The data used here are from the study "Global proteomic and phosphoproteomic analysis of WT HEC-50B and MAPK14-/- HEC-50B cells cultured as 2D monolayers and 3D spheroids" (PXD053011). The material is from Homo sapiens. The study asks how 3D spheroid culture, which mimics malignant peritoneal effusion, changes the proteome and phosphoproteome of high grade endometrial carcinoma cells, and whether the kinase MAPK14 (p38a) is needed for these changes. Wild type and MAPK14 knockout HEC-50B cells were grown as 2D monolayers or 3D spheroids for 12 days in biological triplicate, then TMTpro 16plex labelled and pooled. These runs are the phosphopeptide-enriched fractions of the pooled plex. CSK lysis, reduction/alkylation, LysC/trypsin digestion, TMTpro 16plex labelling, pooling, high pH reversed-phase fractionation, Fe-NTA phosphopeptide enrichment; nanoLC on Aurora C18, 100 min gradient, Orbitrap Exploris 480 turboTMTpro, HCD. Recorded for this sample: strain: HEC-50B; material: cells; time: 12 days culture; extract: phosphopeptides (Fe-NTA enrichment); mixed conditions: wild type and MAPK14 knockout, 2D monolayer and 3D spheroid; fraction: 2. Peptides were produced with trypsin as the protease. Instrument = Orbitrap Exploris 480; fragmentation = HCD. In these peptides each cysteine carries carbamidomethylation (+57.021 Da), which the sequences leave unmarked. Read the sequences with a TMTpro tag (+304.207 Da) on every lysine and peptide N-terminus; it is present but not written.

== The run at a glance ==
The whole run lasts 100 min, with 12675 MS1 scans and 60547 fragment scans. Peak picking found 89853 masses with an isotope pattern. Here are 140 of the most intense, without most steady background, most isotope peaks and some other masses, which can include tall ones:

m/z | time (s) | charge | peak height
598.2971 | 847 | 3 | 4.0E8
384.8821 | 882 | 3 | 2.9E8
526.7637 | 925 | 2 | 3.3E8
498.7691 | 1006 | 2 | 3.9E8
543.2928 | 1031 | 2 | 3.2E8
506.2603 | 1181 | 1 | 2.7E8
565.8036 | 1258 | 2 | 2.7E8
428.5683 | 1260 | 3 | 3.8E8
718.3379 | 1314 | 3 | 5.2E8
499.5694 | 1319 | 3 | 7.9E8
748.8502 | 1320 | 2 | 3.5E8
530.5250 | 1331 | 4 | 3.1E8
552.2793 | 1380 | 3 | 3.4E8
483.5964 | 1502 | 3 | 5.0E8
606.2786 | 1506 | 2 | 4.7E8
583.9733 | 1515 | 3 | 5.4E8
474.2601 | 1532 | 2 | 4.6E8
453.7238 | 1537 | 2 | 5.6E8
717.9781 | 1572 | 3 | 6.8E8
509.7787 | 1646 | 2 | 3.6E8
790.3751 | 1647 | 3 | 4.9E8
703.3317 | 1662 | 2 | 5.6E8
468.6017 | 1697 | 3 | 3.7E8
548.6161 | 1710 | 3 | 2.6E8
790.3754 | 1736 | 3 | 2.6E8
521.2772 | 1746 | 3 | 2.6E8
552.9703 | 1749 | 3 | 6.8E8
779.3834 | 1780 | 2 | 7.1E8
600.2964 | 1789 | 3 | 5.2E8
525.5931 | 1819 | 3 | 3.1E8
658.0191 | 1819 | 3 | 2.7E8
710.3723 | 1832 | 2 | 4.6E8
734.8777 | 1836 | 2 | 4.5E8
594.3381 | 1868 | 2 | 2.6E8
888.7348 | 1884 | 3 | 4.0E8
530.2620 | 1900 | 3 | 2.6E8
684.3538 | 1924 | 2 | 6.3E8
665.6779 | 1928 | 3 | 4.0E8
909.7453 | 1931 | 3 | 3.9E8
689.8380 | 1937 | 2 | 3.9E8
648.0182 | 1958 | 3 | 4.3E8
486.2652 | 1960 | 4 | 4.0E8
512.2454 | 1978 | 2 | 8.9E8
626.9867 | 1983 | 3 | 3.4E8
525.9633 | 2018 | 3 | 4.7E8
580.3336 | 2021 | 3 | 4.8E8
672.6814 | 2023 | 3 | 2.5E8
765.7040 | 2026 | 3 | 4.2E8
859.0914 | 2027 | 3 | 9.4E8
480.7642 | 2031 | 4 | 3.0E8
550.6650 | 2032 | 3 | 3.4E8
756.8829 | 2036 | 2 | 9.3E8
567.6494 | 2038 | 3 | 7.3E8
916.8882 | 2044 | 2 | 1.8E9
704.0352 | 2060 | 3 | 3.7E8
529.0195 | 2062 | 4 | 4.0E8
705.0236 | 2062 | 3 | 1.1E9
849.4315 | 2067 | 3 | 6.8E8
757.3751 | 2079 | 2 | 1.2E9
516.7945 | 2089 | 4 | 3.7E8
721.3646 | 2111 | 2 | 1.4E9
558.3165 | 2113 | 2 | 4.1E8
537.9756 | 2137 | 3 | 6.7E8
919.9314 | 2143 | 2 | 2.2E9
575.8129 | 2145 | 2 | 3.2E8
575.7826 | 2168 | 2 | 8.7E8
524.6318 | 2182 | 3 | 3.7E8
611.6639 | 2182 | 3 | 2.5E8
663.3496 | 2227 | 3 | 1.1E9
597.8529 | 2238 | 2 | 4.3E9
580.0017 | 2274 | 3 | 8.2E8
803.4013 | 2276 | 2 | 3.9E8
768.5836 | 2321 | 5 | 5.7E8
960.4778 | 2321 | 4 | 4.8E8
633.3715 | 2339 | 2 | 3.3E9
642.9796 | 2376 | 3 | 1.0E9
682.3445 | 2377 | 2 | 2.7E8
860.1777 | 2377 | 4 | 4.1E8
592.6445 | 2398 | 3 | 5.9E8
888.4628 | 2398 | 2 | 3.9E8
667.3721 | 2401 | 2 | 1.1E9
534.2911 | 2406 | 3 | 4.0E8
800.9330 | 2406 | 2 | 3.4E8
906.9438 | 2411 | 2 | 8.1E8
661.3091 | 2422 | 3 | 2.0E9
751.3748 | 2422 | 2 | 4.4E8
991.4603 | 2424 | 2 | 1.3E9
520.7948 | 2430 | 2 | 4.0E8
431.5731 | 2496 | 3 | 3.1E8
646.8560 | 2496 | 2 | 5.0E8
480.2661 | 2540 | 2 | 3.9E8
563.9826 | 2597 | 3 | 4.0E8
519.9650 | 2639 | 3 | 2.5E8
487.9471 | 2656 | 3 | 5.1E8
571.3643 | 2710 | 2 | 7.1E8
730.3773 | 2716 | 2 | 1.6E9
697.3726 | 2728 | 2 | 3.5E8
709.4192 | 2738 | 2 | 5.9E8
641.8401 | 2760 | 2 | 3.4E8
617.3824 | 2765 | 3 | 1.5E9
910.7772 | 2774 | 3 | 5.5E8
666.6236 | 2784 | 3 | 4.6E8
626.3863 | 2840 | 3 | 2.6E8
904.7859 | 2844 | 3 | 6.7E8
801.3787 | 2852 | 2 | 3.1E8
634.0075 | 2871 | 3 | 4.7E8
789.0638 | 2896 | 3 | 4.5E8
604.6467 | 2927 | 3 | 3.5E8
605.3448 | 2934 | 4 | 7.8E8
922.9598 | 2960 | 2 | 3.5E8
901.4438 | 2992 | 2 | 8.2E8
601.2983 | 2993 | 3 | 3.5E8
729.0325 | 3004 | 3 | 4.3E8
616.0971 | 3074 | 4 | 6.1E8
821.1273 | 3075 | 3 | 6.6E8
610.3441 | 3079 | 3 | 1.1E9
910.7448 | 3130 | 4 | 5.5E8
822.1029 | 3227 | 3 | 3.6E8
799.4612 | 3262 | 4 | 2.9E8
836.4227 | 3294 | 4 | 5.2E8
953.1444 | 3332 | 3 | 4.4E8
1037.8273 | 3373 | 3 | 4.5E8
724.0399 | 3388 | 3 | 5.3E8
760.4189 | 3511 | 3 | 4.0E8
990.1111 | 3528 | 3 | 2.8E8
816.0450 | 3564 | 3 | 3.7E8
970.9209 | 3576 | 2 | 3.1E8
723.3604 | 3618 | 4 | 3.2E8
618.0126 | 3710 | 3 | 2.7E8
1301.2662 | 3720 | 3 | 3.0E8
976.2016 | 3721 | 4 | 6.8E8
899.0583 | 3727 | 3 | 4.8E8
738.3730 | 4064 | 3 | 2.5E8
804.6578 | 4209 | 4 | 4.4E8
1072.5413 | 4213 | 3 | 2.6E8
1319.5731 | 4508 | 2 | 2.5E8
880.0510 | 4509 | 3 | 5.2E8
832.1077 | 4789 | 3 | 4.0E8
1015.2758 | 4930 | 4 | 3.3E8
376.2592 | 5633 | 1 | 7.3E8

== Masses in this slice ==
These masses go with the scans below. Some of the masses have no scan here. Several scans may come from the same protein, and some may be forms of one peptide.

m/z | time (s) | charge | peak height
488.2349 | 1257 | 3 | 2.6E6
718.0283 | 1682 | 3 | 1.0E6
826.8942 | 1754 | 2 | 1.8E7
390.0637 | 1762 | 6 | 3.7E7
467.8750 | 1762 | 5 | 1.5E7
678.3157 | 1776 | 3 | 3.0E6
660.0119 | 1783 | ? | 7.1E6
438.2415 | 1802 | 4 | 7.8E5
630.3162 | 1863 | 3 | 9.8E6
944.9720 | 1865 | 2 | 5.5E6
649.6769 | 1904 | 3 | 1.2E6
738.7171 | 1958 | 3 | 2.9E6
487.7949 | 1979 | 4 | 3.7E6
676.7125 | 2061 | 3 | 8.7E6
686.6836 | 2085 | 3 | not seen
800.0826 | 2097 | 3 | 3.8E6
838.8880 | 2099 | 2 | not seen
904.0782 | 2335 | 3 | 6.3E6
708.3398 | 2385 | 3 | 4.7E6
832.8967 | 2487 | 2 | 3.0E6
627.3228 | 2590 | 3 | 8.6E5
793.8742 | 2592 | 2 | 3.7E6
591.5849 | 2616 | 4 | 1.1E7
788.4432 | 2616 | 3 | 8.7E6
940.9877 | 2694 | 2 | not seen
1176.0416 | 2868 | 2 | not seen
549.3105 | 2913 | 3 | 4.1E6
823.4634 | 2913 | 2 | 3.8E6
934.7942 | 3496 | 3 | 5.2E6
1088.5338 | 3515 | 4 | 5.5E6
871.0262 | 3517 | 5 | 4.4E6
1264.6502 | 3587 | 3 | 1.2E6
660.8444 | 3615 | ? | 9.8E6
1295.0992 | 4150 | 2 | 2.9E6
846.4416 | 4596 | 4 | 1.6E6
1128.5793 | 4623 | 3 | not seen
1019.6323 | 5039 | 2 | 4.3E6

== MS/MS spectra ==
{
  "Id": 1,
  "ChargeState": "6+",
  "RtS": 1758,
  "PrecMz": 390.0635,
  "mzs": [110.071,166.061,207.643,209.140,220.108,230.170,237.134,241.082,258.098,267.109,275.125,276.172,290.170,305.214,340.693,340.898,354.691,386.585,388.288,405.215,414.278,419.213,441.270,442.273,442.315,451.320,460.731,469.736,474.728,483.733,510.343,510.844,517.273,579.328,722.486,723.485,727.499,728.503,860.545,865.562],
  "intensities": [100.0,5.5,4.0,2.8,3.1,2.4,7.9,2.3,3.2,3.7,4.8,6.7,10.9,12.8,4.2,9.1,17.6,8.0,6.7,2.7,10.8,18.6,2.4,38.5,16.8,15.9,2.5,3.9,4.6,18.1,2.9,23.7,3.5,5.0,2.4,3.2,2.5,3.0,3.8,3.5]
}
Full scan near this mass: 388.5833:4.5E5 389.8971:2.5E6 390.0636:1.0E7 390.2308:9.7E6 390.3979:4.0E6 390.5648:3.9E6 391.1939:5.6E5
Sequence: HHEEEIVHHKK
P(correct): 99%
Fragment ions:
H immonium: 110.071
int VH-CO: 209.140
int VH: 237.134
int HE: 267.109
int HH: 275.125
b2^2: 290.170
intact tag: 305.214
y3^3: 340.898
b3^2: 354.691
y4^3: 386.585
a1: 414.278
b4^2: 419.213
b1: 442.273
y2^2: 442.315
y1: 451.320
b5-H2O^2: 474.728
b5^2: 483.733
y3^2: 510.844
b2: 579.328

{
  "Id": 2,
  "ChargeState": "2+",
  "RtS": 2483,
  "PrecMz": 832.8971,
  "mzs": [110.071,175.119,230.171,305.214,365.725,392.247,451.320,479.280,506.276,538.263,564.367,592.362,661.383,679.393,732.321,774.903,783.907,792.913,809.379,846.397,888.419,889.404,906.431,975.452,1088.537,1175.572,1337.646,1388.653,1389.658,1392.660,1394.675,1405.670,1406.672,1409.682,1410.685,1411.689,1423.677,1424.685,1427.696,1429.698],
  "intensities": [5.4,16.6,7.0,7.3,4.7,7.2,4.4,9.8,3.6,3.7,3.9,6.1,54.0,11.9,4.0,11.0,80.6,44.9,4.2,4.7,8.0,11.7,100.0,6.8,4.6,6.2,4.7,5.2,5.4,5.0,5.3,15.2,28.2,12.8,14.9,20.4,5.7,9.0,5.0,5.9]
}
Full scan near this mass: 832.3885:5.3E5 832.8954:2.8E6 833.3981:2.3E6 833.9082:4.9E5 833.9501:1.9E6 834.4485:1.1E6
Sequence: SSLS(ph)PPSSAYER
P(correct): 99%
Fragment ions:
y1: 175.119
intact tag: 305.214
b1: 392.247
b2: 479.280
y4: 538.263
a3: 564.367
b3: 592.362
b4-H3PO4: 661.383
parent-H3PO4^2: 783.907
y7: 809.379
y8-H2O: 888.419
y8-NH3: 889.404
y8: 906.431
y9-H3PO4: 975.452
y10-H3PO4: 1088.537
y11-H3PO4: 1175.572

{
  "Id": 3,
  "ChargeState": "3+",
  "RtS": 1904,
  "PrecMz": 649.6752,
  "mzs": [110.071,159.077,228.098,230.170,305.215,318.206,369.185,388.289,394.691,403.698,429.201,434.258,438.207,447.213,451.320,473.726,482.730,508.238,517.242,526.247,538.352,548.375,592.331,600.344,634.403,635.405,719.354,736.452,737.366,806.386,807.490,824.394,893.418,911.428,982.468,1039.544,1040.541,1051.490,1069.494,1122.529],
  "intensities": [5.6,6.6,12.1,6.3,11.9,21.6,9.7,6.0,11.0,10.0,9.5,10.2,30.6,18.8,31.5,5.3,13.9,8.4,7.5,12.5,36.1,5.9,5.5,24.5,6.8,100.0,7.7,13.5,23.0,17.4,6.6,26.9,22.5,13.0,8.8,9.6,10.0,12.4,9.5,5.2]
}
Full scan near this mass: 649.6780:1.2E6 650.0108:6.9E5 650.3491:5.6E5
Sequence: ETDSSSASAATPSK
P(correct): 99%
Fragment ions:
int SA: 159.077
intact tag: 305.215
y3^2: 318.206
b1: 434.258
y1: 451.320
y2: 538.352
y3: 635.405
b4-H2O: 719.354
y4: 736.452
b4: 737.366
b5-H2O: 806.386
y5: 807.490
b5: 824.394
b6-H2O: 893.418
b6: 911.428
b7: 982.468
b8-H2O: 1051.490
b8: 1069.494
b9-H2O: 1122.529

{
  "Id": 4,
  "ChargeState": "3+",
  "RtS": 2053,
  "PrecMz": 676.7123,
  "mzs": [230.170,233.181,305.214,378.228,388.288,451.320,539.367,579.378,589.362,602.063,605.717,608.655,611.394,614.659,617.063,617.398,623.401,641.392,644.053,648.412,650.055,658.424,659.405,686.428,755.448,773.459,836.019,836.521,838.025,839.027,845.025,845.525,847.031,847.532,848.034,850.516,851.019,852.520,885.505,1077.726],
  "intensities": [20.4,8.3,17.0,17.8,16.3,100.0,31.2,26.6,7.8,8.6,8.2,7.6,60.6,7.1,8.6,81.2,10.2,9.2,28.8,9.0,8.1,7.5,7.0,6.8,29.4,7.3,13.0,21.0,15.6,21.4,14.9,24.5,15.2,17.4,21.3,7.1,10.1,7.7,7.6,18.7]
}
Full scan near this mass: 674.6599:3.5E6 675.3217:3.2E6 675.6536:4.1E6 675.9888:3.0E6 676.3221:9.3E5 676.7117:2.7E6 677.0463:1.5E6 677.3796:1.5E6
Sequence: GVS(ph)RS(ph)PPKK
P(correct): 90%
Fragment ions:
intact tag: 305.214
y1: 451.320
y4^2: 539.367
parent-H3PO4^3: 644.053
b4-H3PO4: 686.428
y4: 1077.726

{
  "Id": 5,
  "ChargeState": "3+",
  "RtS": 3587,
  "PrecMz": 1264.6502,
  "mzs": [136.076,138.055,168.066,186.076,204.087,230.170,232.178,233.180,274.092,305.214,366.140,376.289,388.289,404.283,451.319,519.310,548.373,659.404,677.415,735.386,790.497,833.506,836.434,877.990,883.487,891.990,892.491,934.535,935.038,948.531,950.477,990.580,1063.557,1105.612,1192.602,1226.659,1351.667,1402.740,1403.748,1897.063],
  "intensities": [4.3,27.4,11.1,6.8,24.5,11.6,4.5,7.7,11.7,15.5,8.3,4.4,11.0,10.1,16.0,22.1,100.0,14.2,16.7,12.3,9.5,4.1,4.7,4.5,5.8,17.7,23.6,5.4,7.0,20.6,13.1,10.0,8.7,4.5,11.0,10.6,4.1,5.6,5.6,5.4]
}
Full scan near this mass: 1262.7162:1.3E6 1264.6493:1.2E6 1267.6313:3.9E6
Sequence: VDSETNIEASKLPTS(ph)EPEADAEIEPK
P(correct): 65%
Alternative assignments: VDSETNIEASKLPT(ph)SEPEADAEIEPK - 30%
Fragment ions under the best match:
intact tag: 305.214
a1: 376.289
b1: 404.283
y1: 451.319
b2: 519.310
y2: 548.373
y3-H2O: 659.404
y3: 677.415
b4: 735.386
y4: 790.497
b5: 836.434
b11^2: 891.990
b11^2 13C: 892.491
b12^2: 948.531
b6: 950.477
y6: 990.580
b7: 1063.557
y7: 1105.612
b8: 1192.602
y10: 1402.740
y10 13C: 1403.748

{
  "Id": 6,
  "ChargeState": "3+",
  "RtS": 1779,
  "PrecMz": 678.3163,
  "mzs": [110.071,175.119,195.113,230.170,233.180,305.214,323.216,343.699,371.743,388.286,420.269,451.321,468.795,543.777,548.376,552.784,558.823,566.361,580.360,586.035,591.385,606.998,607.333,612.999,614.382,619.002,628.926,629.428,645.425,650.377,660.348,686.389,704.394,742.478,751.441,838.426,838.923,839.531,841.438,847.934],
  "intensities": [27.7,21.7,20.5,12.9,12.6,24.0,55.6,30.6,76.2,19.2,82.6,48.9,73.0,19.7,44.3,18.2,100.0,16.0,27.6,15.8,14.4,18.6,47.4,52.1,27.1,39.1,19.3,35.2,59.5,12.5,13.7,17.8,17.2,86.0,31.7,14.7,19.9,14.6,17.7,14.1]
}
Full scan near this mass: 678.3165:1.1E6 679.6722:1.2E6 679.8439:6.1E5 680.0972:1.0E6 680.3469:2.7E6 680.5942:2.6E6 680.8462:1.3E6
Sequence: S(ph)RSSPST(ph)DHYK
P(correct): 20%
Alternative assignments: SRS(ph)SPST(ph)DHYK - 15%; S(ph)RSSPS(ph)TDHYK - 15%; SRS(ph)SPS(ph)TDHYK - 10%; none of these - 40%
Fragment ions under the best match:
H immonium: 110.071
intact tag: 305.214
y1: 451.321
y2: 614.382
b4-H3PO4: 704.394
y3: 751.441

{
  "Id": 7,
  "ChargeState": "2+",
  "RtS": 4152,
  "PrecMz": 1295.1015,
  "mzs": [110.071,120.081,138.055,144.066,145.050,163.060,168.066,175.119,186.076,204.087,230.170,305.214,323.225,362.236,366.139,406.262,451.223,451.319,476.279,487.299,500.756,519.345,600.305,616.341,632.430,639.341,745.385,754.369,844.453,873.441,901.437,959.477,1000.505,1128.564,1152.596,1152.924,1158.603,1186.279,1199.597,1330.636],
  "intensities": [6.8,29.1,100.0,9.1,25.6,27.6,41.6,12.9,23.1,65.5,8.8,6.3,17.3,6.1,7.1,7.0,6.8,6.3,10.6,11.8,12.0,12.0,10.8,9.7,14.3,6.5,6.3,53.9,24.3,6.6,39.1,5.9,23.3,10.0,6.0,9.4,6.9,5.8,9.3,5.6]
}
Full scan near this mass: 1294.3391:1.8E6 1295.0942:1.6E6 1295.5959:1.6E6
Sequence: TLLPWDS(ph)DESPEASPGPPGPR
P(correct): 25%
Alternative assignments: TLLPWDSDES(ph)PEASPGPPGPR - 20%; TLLPWDSDESPEAS(ph)PGPPGPR - 15%; none of these - 40%
Fragment ions under the best match:
y1: 175.119
intact tag: 305.214
b1: 406.262
b2: 519.345
b3: 632.430

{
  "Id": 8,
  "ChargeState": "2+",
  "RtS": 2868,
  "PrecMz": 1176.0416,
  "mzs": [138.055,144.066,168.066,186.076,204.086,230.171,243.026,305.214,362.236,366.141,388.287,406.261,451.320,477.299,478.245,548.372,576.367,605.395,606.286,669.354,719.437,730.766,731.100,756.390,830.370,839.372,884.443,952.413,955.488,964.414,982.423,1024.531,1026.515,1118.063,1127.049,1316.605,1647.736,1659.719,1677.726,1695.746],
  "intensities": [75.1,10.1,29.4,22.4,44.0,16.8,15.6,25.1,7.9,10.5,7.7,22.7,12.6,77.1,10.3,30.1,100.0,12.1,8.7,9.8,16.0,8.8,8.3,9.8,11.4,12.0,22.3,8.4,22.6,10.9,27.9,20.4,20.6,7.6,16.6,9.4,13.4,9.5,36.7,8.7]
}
Sequence: TAVPPLSEGDGYSS(ph)ENTSR
P(correct): 55%
Alternative assignments: TAVPPLSEGDGYS(ph)SENTSR - 25%; none of these - 20%
Fragment ions under the best match:
intact tag: 305.214
b1: 406.261
b2: 477.299
a3: 548.372
b3: 576.367
y5: 606.286
y16-H3PO4^2: 839.372
y18-H2O^2: 964.414
y9-H3PO4: 982.423
parent-H3PO4^2: 1127.049
y16-H3PO4: 1677.726

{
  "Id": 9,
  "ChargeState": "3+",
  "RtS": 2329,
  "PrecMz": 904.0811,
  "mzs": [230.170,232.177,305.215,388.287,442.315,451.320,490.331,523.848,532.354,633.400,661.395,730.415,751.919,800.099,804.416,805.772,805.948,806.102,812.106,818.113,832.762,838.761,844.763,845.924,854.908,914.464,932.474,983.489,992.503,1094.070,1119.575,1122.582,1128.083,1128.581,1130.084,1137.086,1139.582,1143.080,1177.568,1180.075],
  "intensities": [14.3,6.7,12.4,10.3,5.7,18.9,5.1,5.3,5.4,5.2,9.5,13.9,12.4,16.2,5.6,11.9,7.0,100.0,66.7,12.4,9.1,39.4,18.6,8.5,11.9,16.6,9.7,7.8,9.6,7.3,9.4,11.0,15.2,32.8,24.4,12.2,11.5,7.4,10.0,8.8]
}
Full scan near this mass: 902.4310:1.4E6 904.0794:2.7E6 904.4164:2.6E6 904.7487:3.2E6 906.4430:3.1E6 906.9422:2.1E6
Sequence: ARES(ph)S(ph)DS(ph)EEEYKK
P(correct): 65%
Alternative assignments: ARES(ph)SDS(ph)EEEY(ph)KK - 5%; ARESS(ph)DS(ph)EEEY(ph)KK - 5%; none of these - 25%
Fragment ions under the best match:
intact tag: 305.215
y2^2: 442.315
y1: 451.320
y3^2: 523.848
b2: 532.354
a3: 633.400
b3: 661.395
b4-H3PO4: 730.415
y7-H3PO4^2: 751.919

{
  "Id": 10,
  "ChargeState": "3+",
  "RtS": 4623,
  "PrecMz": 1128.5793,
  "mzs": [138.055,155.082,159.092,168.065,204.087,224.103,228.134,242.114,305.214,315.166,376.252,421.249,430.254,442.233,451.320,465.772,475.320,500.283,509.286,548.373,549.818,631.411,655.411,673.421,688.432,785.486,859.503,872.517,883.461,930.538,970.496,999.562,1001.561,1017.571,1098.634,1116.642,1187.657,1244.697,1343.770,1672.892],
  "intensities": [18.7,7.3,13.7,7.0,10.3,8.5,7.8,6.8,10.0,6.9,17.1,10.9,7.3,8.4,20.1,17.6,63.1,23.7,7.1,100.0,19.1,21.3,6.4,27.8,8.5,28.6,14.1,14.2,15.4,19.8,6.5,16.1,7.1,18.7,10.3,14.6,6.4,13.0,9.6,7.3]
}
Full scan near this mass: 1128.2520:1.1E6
Sequence: AVPTWASVQVVDDPGSLASVESPGT(ph)PK selected as M+1
P(correct): 90%
Fragment ions:
int PG: 155.082
W immonium: 159.092
int PGS-H2O: 224.103
int VQ: 228.134
int PGS: 242.114
intact tag: 305.214
int SVQ: 315.166
b1: 376.252
y5^2: 442.233
y1: 451.320
b2: 475.320
y2: 548.373
y3-H3PO4: 631.411
b4-H2O: 655.411
b4: 673.421
y4-H3PO4: 688.432
y5-H3PO4: 785.486
b5: 859.503
y6-H3PO4: 872.517
y5: 883.461
b6: 930.538
y6: 970.496
b7-H2O: 999.562
y7-H3PO4: 1001.561
b7: 1017.571
b8-H2O: 1098.634
b8: 1116.642
y9-H3PO4: 1187.657
b9: 1244.697
b10: 1343.770
b13: 1672.892

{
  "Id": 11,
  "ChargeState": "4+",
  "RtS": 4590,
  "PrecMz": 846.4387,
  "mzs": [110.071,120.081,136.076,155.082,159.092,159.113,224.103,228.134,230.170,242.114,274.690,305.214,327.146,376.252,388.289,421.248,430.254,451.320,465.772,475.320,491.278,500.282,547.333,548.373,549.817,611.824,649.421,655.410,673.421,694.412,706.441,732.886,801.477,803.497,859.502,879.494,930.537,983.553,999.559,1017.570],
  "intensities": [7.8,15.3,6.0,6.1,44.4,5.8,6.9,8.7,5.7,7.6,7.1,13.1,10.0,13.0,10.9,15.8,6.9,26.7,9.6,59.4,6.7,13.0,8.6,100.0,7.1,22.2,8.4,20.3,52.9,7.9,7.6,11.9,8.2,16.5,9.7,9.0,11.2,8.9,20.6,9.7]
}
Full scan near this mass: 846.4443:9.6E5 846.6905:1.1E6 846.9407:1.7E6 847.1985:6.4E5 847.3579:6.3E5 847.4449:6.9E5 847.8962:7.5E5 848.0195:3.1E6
Sequence: AVPTWAS(ph)VQVVDDPGSLASVESPGTPK
P(correct): 50%
Alternative assignments: AVPTWASVQVVDDPGSLASVES(ph)PGTPK - 30%; none of these - 20%
Fragment ions under the best match:
int PG: 155.082
W immonium: 159.092
int PGS-H2O: 224.103
int VQ: 228.134
int PGS: 242.114
y2^2: 274.690
intact tag: 305.214
b1: 376.252
y1: 451.320
b2: 475.320
y2: 548.373
y3: 649.421
b4-H2O: 655.410
b4: 673.421
y4: 706.441
y5: 803.497
b5: 859.502
b6: 930.537
b7-H3PO4: 999.559

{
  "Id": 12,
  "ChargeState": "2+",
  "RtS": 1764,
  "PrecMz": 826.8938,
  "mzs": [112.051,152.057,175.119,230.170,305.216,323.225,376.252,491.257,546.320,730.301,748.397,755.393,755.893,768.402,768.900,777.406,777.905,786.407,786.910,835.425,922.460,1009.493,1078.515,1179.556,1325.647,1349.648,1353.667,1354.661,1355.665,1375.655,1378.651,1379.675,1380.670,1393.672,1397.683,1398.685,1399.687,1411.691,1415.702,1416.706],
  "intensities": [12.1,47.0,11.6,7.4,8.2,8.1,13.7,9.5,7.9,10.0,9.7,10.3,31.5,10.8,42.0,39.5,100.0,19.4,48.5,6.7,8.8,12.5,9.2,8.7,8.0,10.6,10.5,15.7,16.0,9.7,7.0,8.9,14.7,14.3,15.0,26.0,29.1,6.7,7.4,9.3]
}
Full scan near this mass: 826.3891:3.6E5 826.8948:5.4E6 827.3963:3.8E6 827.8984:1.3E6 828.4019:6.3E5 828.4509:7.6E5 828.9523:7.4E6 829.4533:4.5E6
Sequence: ATS(ph)SSSGSLSATGR
P(correct): 90%
Alternative assignments: AT(ph)SSSSGSLSATGR - 5%
Fragment ions under the best match:
y1: 175.119
intact tag: 305.216
b1: 376.252
y5: 491.257
b3-H3PO4: 546.320
y8: 748.397
parent-H3PO4^2: 777.905
y9: 835.425
y10: 922.460
y11: 1009.493
y12-H3PO4: 1078.515
y13-H3PO4: 1179.556

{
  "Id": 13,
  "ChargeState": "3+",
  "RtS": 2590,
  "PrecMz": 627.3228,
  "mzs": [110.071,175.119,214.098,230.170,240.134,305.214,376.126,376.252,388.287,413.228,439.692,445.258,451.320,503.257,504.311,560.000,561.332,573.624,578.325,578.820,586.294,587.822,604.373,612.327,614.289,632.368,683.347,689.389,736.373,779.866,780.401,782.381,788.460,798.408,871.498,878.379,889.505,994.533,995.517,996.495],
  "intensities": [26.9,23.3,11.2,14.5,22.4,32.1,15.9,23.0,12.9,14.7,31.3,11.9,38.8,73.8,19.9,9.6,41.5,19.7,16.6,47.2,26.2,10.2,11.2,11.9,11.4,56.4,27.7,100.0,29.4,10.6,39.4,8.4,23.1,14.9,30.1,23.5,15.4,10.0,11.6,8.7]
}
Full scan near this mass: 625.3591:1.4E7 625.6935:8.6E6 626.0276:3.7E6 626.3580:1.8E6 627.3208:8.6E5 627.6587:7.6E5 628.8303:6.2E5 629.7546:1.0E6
Sequence: AQGAGVTLPPT(ph)PSGSR
P(correct): 98%
Fragment ions:
y1: 175.119
intact tag: 305.214
int PPT(ph): 376.126
b1: 376.252
y8^2: 439.692
y5: 503.257
b2: 504.311
b3: 561.332
y6-H3PO4: 586.294
a4: 604.373
b4: 632.368
y7-H3PO4: 683.347
b5: 689.389
y8-H3PO4: 780.401
b6: 788.460
b7-H2O: 871.498
y8: 878.379
b7: 889.505
y10-H3PO4: 994.533

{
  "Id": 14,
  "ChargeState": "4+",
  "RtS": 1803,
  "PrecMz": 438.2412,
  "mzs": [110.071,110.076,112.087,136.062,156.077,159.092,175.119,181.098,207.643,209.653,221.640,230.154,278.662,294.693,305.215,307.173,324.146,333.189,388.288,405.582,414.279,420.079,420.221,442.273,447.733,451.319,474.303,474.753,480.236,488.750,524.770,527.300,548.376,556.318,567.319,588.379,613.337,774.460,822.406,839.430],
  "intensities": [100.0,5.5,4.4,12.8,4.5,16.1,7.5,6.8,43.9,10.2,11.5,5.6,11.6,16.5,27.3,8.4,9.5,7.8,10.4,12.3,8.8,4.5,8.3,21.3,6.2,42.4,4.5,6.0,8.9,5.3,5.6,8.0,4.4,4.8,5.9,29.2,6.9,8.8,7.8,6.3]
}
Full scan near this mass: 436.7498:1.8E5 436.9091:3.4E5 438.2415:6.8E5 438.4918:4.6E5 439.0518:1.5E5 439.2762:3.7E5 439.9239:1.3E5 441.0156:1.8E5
Sequence: HNGPEHWHK
P(correct): 99%
Fragment ions:
H immonium: 110.071
W immonium: 159.092
b1^2: 221.640
b2^2: 278.662
y2^2: 294.693
intact tag: 305.215
b3^2: 307.173
int HW: 324.146
a1: 414.279
b5^2: 420.221
b1: 442.273
y1: 451.319
b6-NH3^2: 480.236
b6^2: 488.750
b2: 556.318
y2: 588.379
b3: 613.337
y3: 774.460
b5-NH3: 822.406
b5: 839.430

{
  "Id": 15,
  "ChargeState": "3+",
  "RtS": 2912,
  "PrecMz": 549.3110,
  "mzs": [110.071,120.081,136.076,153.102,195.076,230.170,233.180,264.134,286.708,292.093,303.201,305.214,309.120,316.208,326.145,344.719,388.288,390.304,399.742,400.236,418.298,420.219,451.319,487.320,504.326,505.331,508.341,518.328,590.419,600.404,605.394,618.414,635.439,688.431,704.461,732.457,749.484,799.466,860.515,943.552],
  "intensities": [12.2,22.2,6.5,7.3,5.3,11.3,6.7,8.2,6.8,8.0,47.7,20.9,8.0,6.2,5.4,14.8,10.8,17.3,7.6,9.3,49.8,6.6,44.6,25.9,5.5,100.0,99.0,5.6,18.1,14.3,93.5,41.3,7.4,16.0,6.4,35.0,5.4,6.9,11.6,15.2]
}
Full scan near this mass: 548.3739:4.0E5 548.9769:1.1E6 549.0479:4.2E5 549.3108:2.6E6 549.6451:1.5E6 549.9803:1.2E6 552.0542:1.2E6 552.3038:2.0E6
Sequence: ISINQT(ph)PGK
P(correct): 99%
Fragment ions:
y3^2: 303.201
intact tag: 305.214
y4-H3PO4^2: 344.719
a1: 390.304
b1: 418.298
y1: 451.319
b2-H2O: 487.320
b2: 505.331
y2: 508.341
a3: 590.419
b3-H2O: 600.404
y3: 605.394
b3: 618.414
y4-H3PO4: 688.431
a4: 704.461
b4: 732.457
b5: 860.515
b6-H3PO4: 943.552

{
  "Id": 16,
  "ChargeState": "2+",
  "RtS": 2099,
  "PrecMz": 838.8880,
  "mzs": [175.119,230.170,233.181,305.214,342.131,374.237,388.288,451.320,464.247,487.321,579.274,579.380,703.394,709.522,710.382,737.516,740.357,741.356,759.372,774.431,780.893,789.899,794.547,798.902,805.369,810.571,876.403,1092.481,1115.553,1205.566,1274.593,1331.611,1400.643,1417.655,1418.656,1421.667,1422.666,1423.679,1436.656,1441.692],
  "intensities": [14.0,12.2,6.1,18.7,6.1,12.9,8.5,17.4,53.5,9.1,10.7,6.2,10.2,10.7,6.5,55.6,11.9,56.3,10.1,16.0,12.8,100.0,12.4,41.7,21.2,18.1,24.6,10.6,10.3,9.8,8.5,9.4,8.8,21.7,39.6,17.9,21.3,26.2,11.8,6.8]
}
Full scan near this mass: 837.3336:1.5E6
Sequence: S(ph)LSEAPEDTSTR
P(correct): 99%
Fragment ions:
y1: 175.119
intact tag: 305.214
int PED: 342.131
y4: 464.247
b2-H3PO4: 487.321
y5: 579.274
b4-H3PO4: 703.394
b5-H3PO4: 774.431
parent-H3PO4^2: 789.899
y7: 805.369
y8: 876.403
y10: 1092.481
b8-H3PO4: 1115.553
y11: 1205.566

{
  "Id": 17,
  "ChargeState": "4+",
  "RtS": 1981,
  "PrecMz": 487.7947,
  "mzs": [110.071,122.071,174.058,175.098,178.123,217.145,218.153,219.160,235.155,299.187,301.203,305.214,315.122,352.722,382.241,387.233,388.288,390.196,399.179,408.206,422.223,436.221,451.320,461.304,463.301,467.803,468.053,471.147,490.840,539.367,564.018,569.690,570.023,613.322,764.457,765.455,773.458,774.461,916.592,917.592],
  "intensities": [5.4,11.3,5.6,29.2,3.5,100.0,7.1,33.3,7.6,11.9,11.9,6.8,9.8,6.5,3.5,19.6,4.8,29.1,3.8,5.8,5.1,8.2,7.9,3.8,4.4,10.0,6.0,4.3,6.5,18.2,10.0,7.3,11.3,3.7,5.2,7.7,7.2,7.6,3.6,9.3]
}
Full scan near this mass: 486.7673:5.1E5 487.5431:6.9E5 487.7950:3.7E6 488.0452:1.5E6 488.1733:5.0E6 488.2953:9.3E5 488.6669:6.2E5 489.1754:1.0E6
Sequence: GVSRS(ph)PPKK
P(correct): 98%
Fragment ions:
intact tag: 305.214
b4^2: 352.722
b5-H3PO4^2: 387.233
b5^2: 436.221
y1: 451.320
b2: 461.304
parent-H3PO4^4: 463.301
y3^2: 490.840
y4^2: 539.367
b5-H3PO4: 773.458

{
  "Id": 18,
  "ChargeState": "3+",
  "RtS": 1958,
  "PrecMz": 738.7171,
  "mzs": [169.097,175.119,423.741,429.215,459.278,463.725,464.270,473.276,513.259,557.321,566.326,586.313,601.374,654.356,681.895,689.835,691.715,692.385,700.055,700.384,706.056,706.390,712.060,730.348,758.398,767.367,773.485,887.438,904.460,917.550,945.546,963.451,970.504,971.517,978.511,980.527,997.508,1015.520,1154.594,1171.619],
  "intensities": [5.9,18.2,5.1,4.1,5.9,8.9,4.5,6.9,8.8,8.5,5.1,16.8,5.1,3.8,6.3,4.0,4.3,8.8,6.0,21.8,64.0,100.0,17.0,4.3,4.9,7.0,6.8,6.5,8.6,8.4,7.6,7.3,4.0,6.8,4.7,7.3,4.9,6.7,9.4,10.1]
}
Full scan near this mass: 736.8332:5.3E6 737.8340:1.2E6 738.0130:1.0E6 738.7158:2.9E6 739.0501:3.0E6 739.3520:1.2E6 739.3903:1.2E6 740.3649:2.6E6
Sequence: RAS(ph)SASVPAVGASAEGTRR
P(correct): 75%
Alternative assignments: RASS(ph)ASVPAVGASAEGTRR - 10%; none of these - 15%
Fragment ions under the best match:
int PA: 169.097
y1: 175.119
b6-H3PO4^2: 423.741
b5^2: 429.215
b6-H2O^2: 463.725
b7-H3PO4^2: 473.276
b7-H2O^2: 513.259
b9-H3PO4^2: 557.321
y12^2: 586.313
b3-H3PO4: 601.374
parent-H3PO4^3: 706.056
parent-H3PO4^3 13C: 706.390
y16^2: 758.398
y9-NH3: 887.438
y9: 904.460
b7-H3PO4: 945.546
b18-H3PO4^2: 971.517
y12-NH3: 1154.594
y12: 1171.619

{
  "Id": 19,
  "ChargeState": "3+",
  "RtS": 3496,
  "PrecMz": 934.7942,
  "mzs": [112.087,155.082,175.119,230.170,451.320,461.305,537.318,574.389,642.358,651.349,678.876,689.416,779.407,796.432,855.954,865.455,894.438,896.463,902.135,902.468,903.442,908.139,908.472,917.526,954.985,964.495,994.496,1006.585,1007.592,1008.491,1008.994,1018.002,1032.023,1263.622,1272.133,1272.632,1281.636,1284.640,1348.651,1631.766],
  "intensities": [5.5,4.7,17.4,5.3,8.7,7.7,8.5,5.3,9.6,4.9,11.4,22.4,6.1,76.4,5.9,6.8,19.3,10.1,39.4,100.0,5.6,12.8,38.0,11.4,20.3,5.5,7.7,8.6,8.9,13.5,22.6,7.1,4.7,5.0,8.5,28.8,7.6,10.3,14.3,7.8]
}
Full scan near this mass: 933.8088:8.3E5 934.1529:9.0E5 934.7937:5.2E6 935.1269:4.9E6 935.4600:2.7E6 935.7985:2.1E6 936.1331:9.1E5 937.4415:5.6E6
Sequence: GVLDLDRPGEPAGEES(ph)PGPLQER
P(correct): 99%
Fragment ions:
R-NH3 immonium: 112.087
int PG: 155.082
y1: 175.119
b2: 461.305
b7^2: 537.318
b3: 574.389
y5: 642.358
b10^2: 678.876
b4: 689.416
y7-NH3: 779.407
y7: 796.432
b14^2: 855.954
y8-H3PO4: 865.455
y17-H3PO4^2: 894.438
parent-H3PO4^3: 902.135
parent-H3PO4^3 13C: 902.468
b6: 917.526
b16-H3PO4^2: 954.985
y9-H3PO4: 994.496
y19-H3PO4^2: 1008.491
y19-H3PO4^2 13C: 1008.994
b18-H3PO4^2: 1032.023
y13-H3PO4: 1348.651
y16-H3PO4: 1631.766

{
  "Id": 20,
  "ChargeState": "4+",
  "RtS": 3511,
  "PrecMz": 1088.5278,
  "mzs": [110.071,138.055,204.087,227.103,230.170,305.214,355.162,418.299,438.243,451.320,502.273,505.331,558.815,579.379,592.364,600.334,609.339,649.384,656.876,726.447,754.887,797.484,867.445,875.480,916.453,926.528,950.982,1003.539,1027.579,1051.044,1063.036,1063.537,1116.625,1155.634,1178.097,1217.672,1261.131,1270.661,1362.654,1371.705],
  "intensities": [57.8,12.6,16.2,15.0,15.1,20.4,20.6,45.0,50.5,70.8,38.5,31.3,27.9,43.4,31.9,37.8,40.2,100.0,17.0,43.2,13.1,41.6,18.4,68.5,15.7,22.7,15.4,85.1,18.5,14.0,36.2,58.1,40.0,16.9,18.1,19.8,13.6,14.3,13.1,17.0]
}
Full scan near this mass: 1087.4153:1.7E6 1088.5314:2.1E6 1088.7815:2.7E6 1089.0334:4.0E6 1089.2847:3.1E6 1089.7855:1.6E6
Sequence: LSSGPEQITLEASSTEGHPGAPS(ph)PQHTDQTEAFQK
P(correct): 95%
Fragment ions:
H immonium: 110.071
int PE: 227.103
intact tag: 305.214
int PEQ: 355.162
b1: 418.299
y1: 451.320
b2: 505.331
y2: 579.379
b3: 592.364
b4: 649.384
y3: 726.447
y10^2: 754.887
y4: 797.484
y12^2: 867.445
b6: 875.480
y5: 926.528
b7: 1003.539
y6: 1027.579
y17-H3PO4^2: 1063.036
y17-H3PO4^2 13C: 1063.537
b8: 1116.625
y7: 1155.634
b9: 1217.672
y8: 1270.661
y9: 1371.705

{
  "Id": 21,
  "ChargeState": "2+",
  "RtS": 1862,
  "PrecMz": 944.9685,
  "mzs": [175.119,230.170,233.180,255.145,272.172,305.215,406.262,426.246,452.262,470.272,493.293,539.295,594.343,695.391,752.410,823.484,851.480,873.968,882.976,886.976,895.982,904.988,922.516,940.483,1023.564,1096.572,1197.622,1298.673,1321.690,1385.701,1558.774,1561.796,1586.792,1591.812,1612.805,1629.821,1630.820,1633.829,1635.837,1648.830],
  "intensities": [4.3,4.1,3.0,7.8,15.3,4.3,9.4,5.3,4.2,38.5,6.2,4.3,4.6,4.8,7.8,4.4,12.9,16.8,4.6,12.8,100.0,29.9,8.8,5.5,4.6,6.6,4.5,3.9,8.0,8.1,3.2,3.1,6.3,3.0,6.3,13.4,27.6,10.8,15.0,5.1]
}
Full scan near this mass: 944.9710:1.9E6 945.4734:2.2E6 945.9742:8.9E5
Sequence: TSTTGVATTQS(ph)PTPR
P(correct): 98%
Fragment ions:
y1: 175.119
y2-NH3: 255.145
y2: 272.172
intact tag: 305.215
b1: 406.262
y4-H2O: 452.262
y4: 470.272
b2: 493.293
y5-H3PO4: 539.295
b3: 594.343
b4: 695.391
b5: 752.410
a6: 823.484
b6: 851.480
parent-H3PO4^2: 895.982
b7: 922.516
y9-H3PO4: 940.483
b8: 1023.564
y11-H3PO4: 1096.572
y12-H3PO4: 1197.622
y13-H3PO4: 1298.673
b11-H3PO4: 1321.690
y14-H3PO4: 1385.701

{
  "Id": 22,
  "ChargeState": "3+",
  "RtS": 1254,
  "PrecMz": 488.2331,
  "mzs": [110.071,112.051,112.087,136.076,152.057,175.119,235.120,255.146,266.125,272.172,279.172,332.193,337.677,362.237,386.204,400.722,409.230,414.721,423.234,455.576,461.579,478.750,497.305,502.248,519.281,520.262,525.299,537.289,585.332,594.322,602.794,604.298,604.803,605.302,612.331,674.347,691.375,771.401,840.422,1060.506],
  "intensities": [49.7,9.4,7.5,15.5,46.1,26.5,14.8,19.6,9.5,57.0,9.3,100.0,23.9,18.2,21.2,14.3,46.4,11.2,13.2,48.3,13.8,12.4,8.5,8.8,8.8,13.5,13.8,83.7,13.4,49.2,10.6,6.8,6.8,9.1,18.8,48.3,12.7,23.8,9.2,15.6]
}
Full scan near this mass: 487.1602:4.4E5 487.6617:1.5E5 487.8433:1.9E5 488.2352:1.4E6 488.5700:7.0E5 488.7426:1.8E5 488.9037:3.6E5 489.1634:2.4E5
Sequence: GYS(ph)PHQHPR
P(correct): 99%
Fragment ions:
H immonium: 110.071
R-NH3 immonium: 112.087
Y immonium: 136.076
y1: 175.119
int PH: 235.120
y2-NH3: 255.146
int HQ: 266.125
y2: 272.172
y5^2: 337.677
b1: 362.237
y6^2: 386.204
y3: 409.230
b5-H3PO4^2: 414.721
parent-H3PO4^3: 455.576
b6-H3PO4^2: 478.750
a2: 497.305
y8-H3PO4^2: 502.248
y4-H2O: 519.281
y4-NH3: 520.262
b2: 525.299
y4: 537.289
b3-H3PO4: 594.322
y5: 674.347
b4-H3PO4: 691.375
y6: 771.401
y7-H3PO4: 840.422

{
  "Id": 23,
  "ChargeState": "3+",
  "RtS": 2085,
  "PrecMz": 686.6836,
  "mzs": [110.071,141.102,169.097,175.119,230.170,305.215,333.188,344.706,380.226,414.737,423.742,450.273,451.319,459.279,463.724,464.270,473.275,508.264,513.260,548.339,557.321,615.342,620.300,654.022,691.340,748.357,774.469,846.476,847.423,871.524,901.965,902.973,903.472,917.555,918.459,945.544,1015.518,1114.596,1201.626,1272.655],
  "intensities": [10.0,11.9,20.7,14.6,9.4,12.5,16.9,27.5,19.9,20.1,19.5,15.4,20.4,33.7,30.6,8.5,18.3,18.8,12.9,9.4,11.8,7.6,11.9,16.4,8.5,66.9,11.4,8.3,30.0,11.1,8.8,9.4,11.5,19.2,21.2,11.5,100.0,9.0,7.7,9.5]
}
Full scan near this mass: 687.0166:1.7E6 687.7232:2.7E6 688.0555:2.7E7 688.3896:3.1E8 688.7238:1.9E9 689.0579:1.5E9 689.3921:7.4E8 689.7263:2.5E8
Sequence: RASS(ph)ASVPAVGASAEGTR
P(correct): 80%
Alternative assignments: RAS(ph)SASVPAVGASAEGTR - 20%
Fragment ions under the best match:
int PA-CO: 141.102
int PA: 169.097
y1: 175.119
intact tag: 305.215
y3: 333.188
b4-H3PO4^2: 344.706
b5-H3PO4^2: 380.226
b6-H3PO4^2: 423.742
b6-H2O^2: 463.724
b7-H3PO4^2: 473.275
y11^2: 508.264
b7-H2O^2: 513.260
b9-H3PO4^2: 557.321
y6: 620.300
parent-H3PO4^3: 654.022
y7: 691.340
y8: 748.357
b6-H3PO4: 846.476
y9: 847.423
y10: 918.459
b7-H3PO4: 945.544
y11: 1015.518
y12: 1114.596
y13: 1201.626
y14: 1272.655

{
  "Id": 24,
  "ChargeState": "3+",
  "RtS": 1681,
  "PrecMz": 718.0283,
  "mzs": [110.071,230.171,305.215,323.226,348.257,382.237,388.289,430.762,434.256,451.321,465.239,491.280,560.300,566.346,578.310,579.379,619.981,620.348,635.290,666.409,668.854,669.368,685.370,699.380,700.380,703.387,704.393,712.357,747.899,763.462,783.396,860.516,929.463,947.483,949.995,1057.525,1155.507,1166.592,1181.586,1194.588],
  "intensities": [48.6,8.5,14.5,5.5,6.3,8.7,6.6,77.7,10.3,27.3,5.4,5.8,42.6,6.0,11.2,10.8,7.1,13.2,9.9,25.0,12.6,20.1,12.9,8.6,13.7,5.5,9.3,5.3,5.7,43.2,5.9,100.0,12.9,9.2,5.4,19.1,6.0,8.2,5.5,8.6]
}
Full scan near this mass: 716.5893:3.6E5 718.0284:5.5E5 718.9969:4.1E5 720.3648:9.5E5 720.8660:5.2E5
Sequence: EGS(ph)PGSQQHPPSQK
P(correct): 90%
Alternative assignments: EGSPGS(ph)QQHPPSQK - 10%
Fragment ions under the best match:
H immonium: 110.071
intact tag: 305.215
y4^2: 382.237
y5^2: 430.762
b1: 434.256
y1: 451.321
b2: 491.280
b3-H3PO4: 560.300
y2: 579.379
int PGSQQH: 635.290
y3: 666.409
parent-H3PO4^3: 685.370
y10^2: 699.380
parent-NH3^3: 712.357
y11^2: 747.899
y4: 763.462
y5: 860.516
b7-H3PO4: 929.463
b8-H3PO4: 1057.525
b8: 1155.507
b9-H3PO4: 1194.588

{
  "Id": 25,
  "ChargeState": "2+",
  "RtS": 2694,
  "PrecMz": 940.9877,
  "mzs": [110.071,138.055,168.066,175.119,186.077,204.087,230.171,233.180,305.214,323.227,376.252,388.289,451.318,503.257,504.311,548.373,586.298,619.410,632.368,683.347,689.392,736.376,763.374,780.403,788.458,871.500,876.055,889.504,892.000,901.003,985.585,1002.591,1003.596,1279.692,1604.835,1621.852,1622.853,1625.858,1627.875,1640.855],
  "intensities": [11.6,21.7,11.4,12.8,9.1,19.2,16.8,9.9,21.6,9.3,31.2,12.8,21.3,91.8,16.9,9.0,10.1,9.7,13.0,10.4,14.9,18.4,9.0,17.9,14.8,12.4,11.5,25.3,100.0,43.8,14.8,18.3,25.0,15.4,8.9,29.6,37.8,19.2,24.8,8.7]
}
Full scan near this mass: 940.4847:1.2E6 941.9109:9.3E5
Sequence: AQGAGVTLPPT(ph)PSGSR selected as M+1
P(correct): 98%
Fragment ions:
y1: 175.119
intact tag: 305.214
b1: 376.252
y5: 503.257
b2: 504.311
y6-H3PO4: 586.298
b4: 632.368
y7-H3PO4: 683.347
b5: 689.392
y8-H3PO4: 780.403
b6: 788.458
b7-H2O: 871.500
b7: 889.504
b8: 1002.591
b8 13C: 1003.596

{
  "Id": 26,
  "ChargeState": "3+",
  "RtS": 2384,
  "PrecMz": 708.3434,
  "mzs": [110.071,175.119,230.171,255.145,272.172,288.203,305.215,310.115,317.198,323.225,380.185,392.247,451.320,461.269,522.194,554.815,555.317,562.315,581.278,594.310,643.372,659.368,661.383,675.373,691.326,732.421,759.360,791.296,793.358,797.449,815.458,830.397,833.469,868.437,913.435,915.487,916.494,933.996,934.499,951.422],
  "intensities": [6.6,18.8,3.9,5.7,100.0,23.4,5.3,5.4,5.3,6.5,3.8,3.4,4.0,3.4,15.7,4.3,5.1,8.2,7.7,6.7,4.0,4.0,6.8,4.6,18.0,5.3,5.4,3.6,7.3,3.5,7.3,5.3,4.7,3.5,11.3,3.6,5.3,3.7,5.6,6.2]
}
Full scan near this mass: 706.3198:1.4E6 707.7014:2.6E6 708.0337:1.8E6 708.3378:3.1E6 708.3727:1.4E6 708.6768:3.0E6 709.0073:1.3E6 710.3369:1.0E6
Sequence: SS(ph)TVATLQGTPDHGDPR
P(correct): 80%
Alternative assignments: SST(ph)VATLQGTPDHGDPR - 15%
Fragment ions under the best match:
H immonium: 110.071
y1: 175.119
y2-NH3: 255.145
y2: 272.172
intact tag: 305.215
int DHG: 310.115
b1: 392.247
b2-H3PO4: 461.269
int PDHGD: 522.194
b3-H3PO4: 562.315
y5: 581.278
b4-H3PO4: 661.383
b5-H3PO4: 732.421
b4: 759.360
y7: 793.358
b5: 830.397
b6-H3PO4: 833.469
b6-H2O: 913.435
y9: 951.422

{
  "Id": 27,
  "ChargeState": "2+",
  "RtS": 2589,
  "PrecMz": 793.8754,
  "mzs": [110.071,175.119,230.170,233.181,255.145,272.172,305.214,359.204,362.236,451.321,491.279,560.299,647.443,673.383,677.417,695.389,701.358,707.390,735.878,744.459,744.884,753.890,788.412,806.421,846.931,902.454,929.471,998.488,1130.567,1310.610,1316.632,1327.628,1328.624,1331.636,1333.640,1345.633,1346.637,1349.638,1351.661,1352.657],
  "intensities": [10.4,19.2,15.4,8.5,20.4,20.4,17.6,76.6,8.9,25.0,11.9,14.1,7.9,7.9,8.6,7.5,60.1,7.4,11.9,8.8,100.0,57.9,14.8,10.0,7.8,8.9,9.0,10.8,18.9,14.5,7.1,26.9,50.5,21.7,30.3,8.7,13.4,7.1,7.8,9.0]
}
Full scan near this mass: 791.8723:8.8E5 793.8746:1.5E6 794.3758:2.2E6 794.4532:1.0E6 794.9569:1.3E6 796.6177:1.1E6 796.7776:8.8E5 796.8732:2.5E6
Sequence: GES(ph)LDNLDSPR
P(correct): 99%
Fragment ions:
y1: 175.119
y2-NH3: 255.145
y2: 272.172
intact tag: 305.214
y3: 359.204
b1: 362.236
b2: 491.279
b3-H3PO4: 560.299
b4-H3PO4: 673.383
y6: 701.358
parent-H3PO4^2: 744.884
b5-H3PO4: 788.412
b6-H3PO4: 902.454
y8: 929.471
y9-H3PO4: 998.488
b8-H3PO4: 1130.567

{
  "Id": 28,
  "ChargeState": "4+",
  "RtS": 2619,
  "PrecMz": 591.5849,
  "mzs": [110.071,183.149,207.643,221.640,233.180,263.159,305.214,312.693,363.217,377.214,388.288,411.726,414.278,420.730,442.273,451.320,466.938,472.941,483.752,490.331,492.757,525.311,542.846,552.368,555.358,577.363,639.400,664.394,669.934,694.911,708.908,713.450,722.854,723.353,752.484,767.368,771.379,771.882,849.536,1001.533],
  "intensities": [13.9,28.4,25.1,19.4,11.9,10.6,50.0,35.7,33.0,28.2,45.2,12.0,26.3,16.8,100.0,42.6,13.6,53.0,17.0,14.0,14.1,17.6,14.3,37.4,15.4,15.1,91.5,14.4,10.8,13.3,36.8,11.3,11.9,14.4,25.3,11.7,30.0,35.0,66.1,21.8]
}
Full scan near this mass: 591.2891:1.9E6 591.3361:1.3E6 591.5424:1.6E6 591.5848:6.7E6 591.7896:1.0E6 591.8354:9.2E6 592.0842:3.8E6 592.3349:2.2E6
Sequence: HLS(ph)ESSGKPLSTK
P(correct): 99%
Fragment ions:
H immonium: 110.071
b1^2: 221.640
intact tag: 305.214
b3-H3PO4^2: 312.693
b4-H3PO4^2: 377.214
a1: 414.278
b5-H3PO4^2: 420.730
b1: 442.273
y1: 451.320
int GK: 490.331
b7-H3PO4^2: 492.757
y2: 552.368
b2: 555.358
int SGK: 577.363
y3: 639.400
int SSGK: 664.394
y7^2: 669.934
b8-H3PO4^2: 708.908
y8^2: 713.450
y4: 752.484
y5: 849.536

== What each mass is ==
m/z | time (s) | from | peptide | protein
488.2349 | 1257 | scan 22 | GYS(ph)PHQHPR | SHROOM2
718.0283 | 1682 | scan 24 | EGS(ph)PGSQQHPPSQK (site uncertain) | SHROOM2
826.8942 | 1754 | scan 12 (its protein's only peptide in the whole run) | ATS(ph)SSSGSLSATGR (site uncertain) | LMNB2 (rests on one peptide)
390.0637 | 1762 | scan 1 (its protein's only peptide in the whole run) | HHEEEIVHHKK | ATP5IF1 (rests on one peptide)
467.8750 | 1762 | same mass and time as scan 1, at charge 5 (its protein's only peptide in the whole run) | HHEEEIVHHKK | ATP5IF1 (rests on one peptide)
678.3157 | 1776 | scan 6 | S(ph)RSSPST(ph)DHYK (only a guess) | SHROOM2, if the peptide is right
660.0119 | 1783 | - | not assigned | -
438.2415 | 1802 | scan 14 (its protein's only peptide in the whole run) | HNGPEHWHK | CA2 (rests on one peptide)
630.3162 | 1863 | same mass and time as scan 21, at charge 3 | TSTTGVATTQS(ph)PTPR | LMO7
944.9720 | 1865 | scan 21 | TSTTGVATTQS(ph)PTPR | LMO7
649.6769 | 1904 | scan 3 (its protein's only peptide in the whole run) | ETDSSSASAATPSK | USP14 (rests on one peptide)
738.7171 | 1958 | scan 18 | RAS(ph)SASVPAVGASAEGTRR (site uncertain) | PANK2
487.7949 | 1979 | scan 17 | GVSRS(ph)PPKK | SNIP1
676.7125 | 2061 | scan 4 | GVS(ph)RS(ph)PPKK | SNIP1
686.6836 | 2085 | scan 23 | RASS(ph)ASVPAVGASAEGTR (site uncertain) | PANK2
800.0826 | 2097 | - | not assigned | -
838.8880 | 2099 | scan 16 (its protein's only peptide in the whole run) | S(ph)LSEAPEDTSTR | EIF2D (rests on one peptide)
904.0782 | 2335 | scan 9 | ARES(ph)S(ph)DS(ph)EEEYKK (uncertain) | SETD2, if the peptide is right
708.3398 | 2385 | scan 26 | SS(ph)TVATLQGTPDHGDPR (site uncertain) | MISP
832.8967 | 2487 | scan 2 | SSLS(ph)PPSSAYER | SETD2
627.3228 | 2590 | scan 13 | AQGAGVTLPPT(ph)PSGSR | PDXDC1
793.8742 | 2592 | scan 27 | GES(ph)LDNLDSPR | LMO7
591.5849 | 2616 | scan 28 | HLS(ph)ESSGKPLSTK | MISP
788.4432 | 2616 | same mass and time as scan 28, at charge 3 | HLS(ph)ESSGKPLSTK | MISP
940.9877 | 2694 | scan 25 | AQGAGVTLPPT(ph)PSGSR selected as M+1 | PDXDC1
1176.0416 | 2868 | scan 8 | TAVPPLSEGDGYSS(ph)ENTSR (uncertain) | SETD2, if the peptide is right
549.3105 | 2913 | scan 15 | ISINQT(ph)PGK | LMO7
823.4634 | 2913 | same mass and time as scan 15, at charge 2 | ISINQT(ph)PGK | LMO7
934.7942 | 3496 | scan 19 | GVLDLDRPGEPAGEES(ph)PGPLQER | KMT2B
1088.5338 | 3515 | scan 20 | LSSGPEQITLEASSTEGHPGAPS(ph)PQHTDQTEAFQK | PDXDC1
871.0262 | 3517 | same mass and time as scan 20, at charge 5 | LSSGPEQITLEASSTEGHPGAPS(ph)PQHTDQTEAFQK | PDXDC1
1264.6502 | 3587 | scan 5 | VDSETNIEASKLPTS(ph)EPEADAEIEPK (site uncertain) | SETD2
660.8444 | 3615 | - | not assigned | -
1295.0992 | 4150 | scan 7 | TLLPWDS(ph)DESPEASPGPPGPR (only a guess) | KMT2B, if the peptide is right
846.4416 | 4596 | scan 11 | AVPTWAS(ph)VQVVDDPGSLASVESPGTPK (uncertain) | MISP, if the peptide is right
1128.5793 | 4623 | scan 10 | AVPTWASVQVVDDPGSLASVESPGT(ph)PK selected as M+1 | MISP
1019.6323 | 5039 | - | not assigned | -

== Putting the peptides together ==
- Scans 2 and 5: 2 peptides of Histone-lysine N-methyltransferase SETD2 (SETD2, Q9BYW2). These scans cover residues 1938-1963 and 2079-2090 of its 2564 residues. Scans 8 and 9 may belong here too.
- Scans 10, 26 and 28: 3 peptides of Mitotic interactor and substrate of PLK1 (MISP, Q8IVT2). These scans cover residues 155-171, 263-289 and 469-481 of its 679 residues. Scan 11 may belong here too.
- Scans 13, 20 and 25: 2 peptides of Pyridoxal-dependent decarboxylase domain-containing protein 1 (PDXDC1, Q6P996). These scans cover residues 681-696 and 735-769 of its 788 residues.
- Scans 15, 21 and 27: 3 peptides of LIM domain only protein 7 (LMO7, Q8WWI1). These scans cover residues 1043-1051, 1508-1518 and 1576-1590 of its 1683 residues.
- Scans 18 and 23: 2 peptides of Pantothenate kinase 2, mitochondrial (PANK2, Q9BZ23). These scans cover residues 166-184 of its 570 residues.
- Scans 22 and 24: 2 peptides of Protein Shroom2 (SHROOM2, Q13796). These scans cover residues 777-785 and 972-985 of its 1616 residues. Scan 6 may belong here too.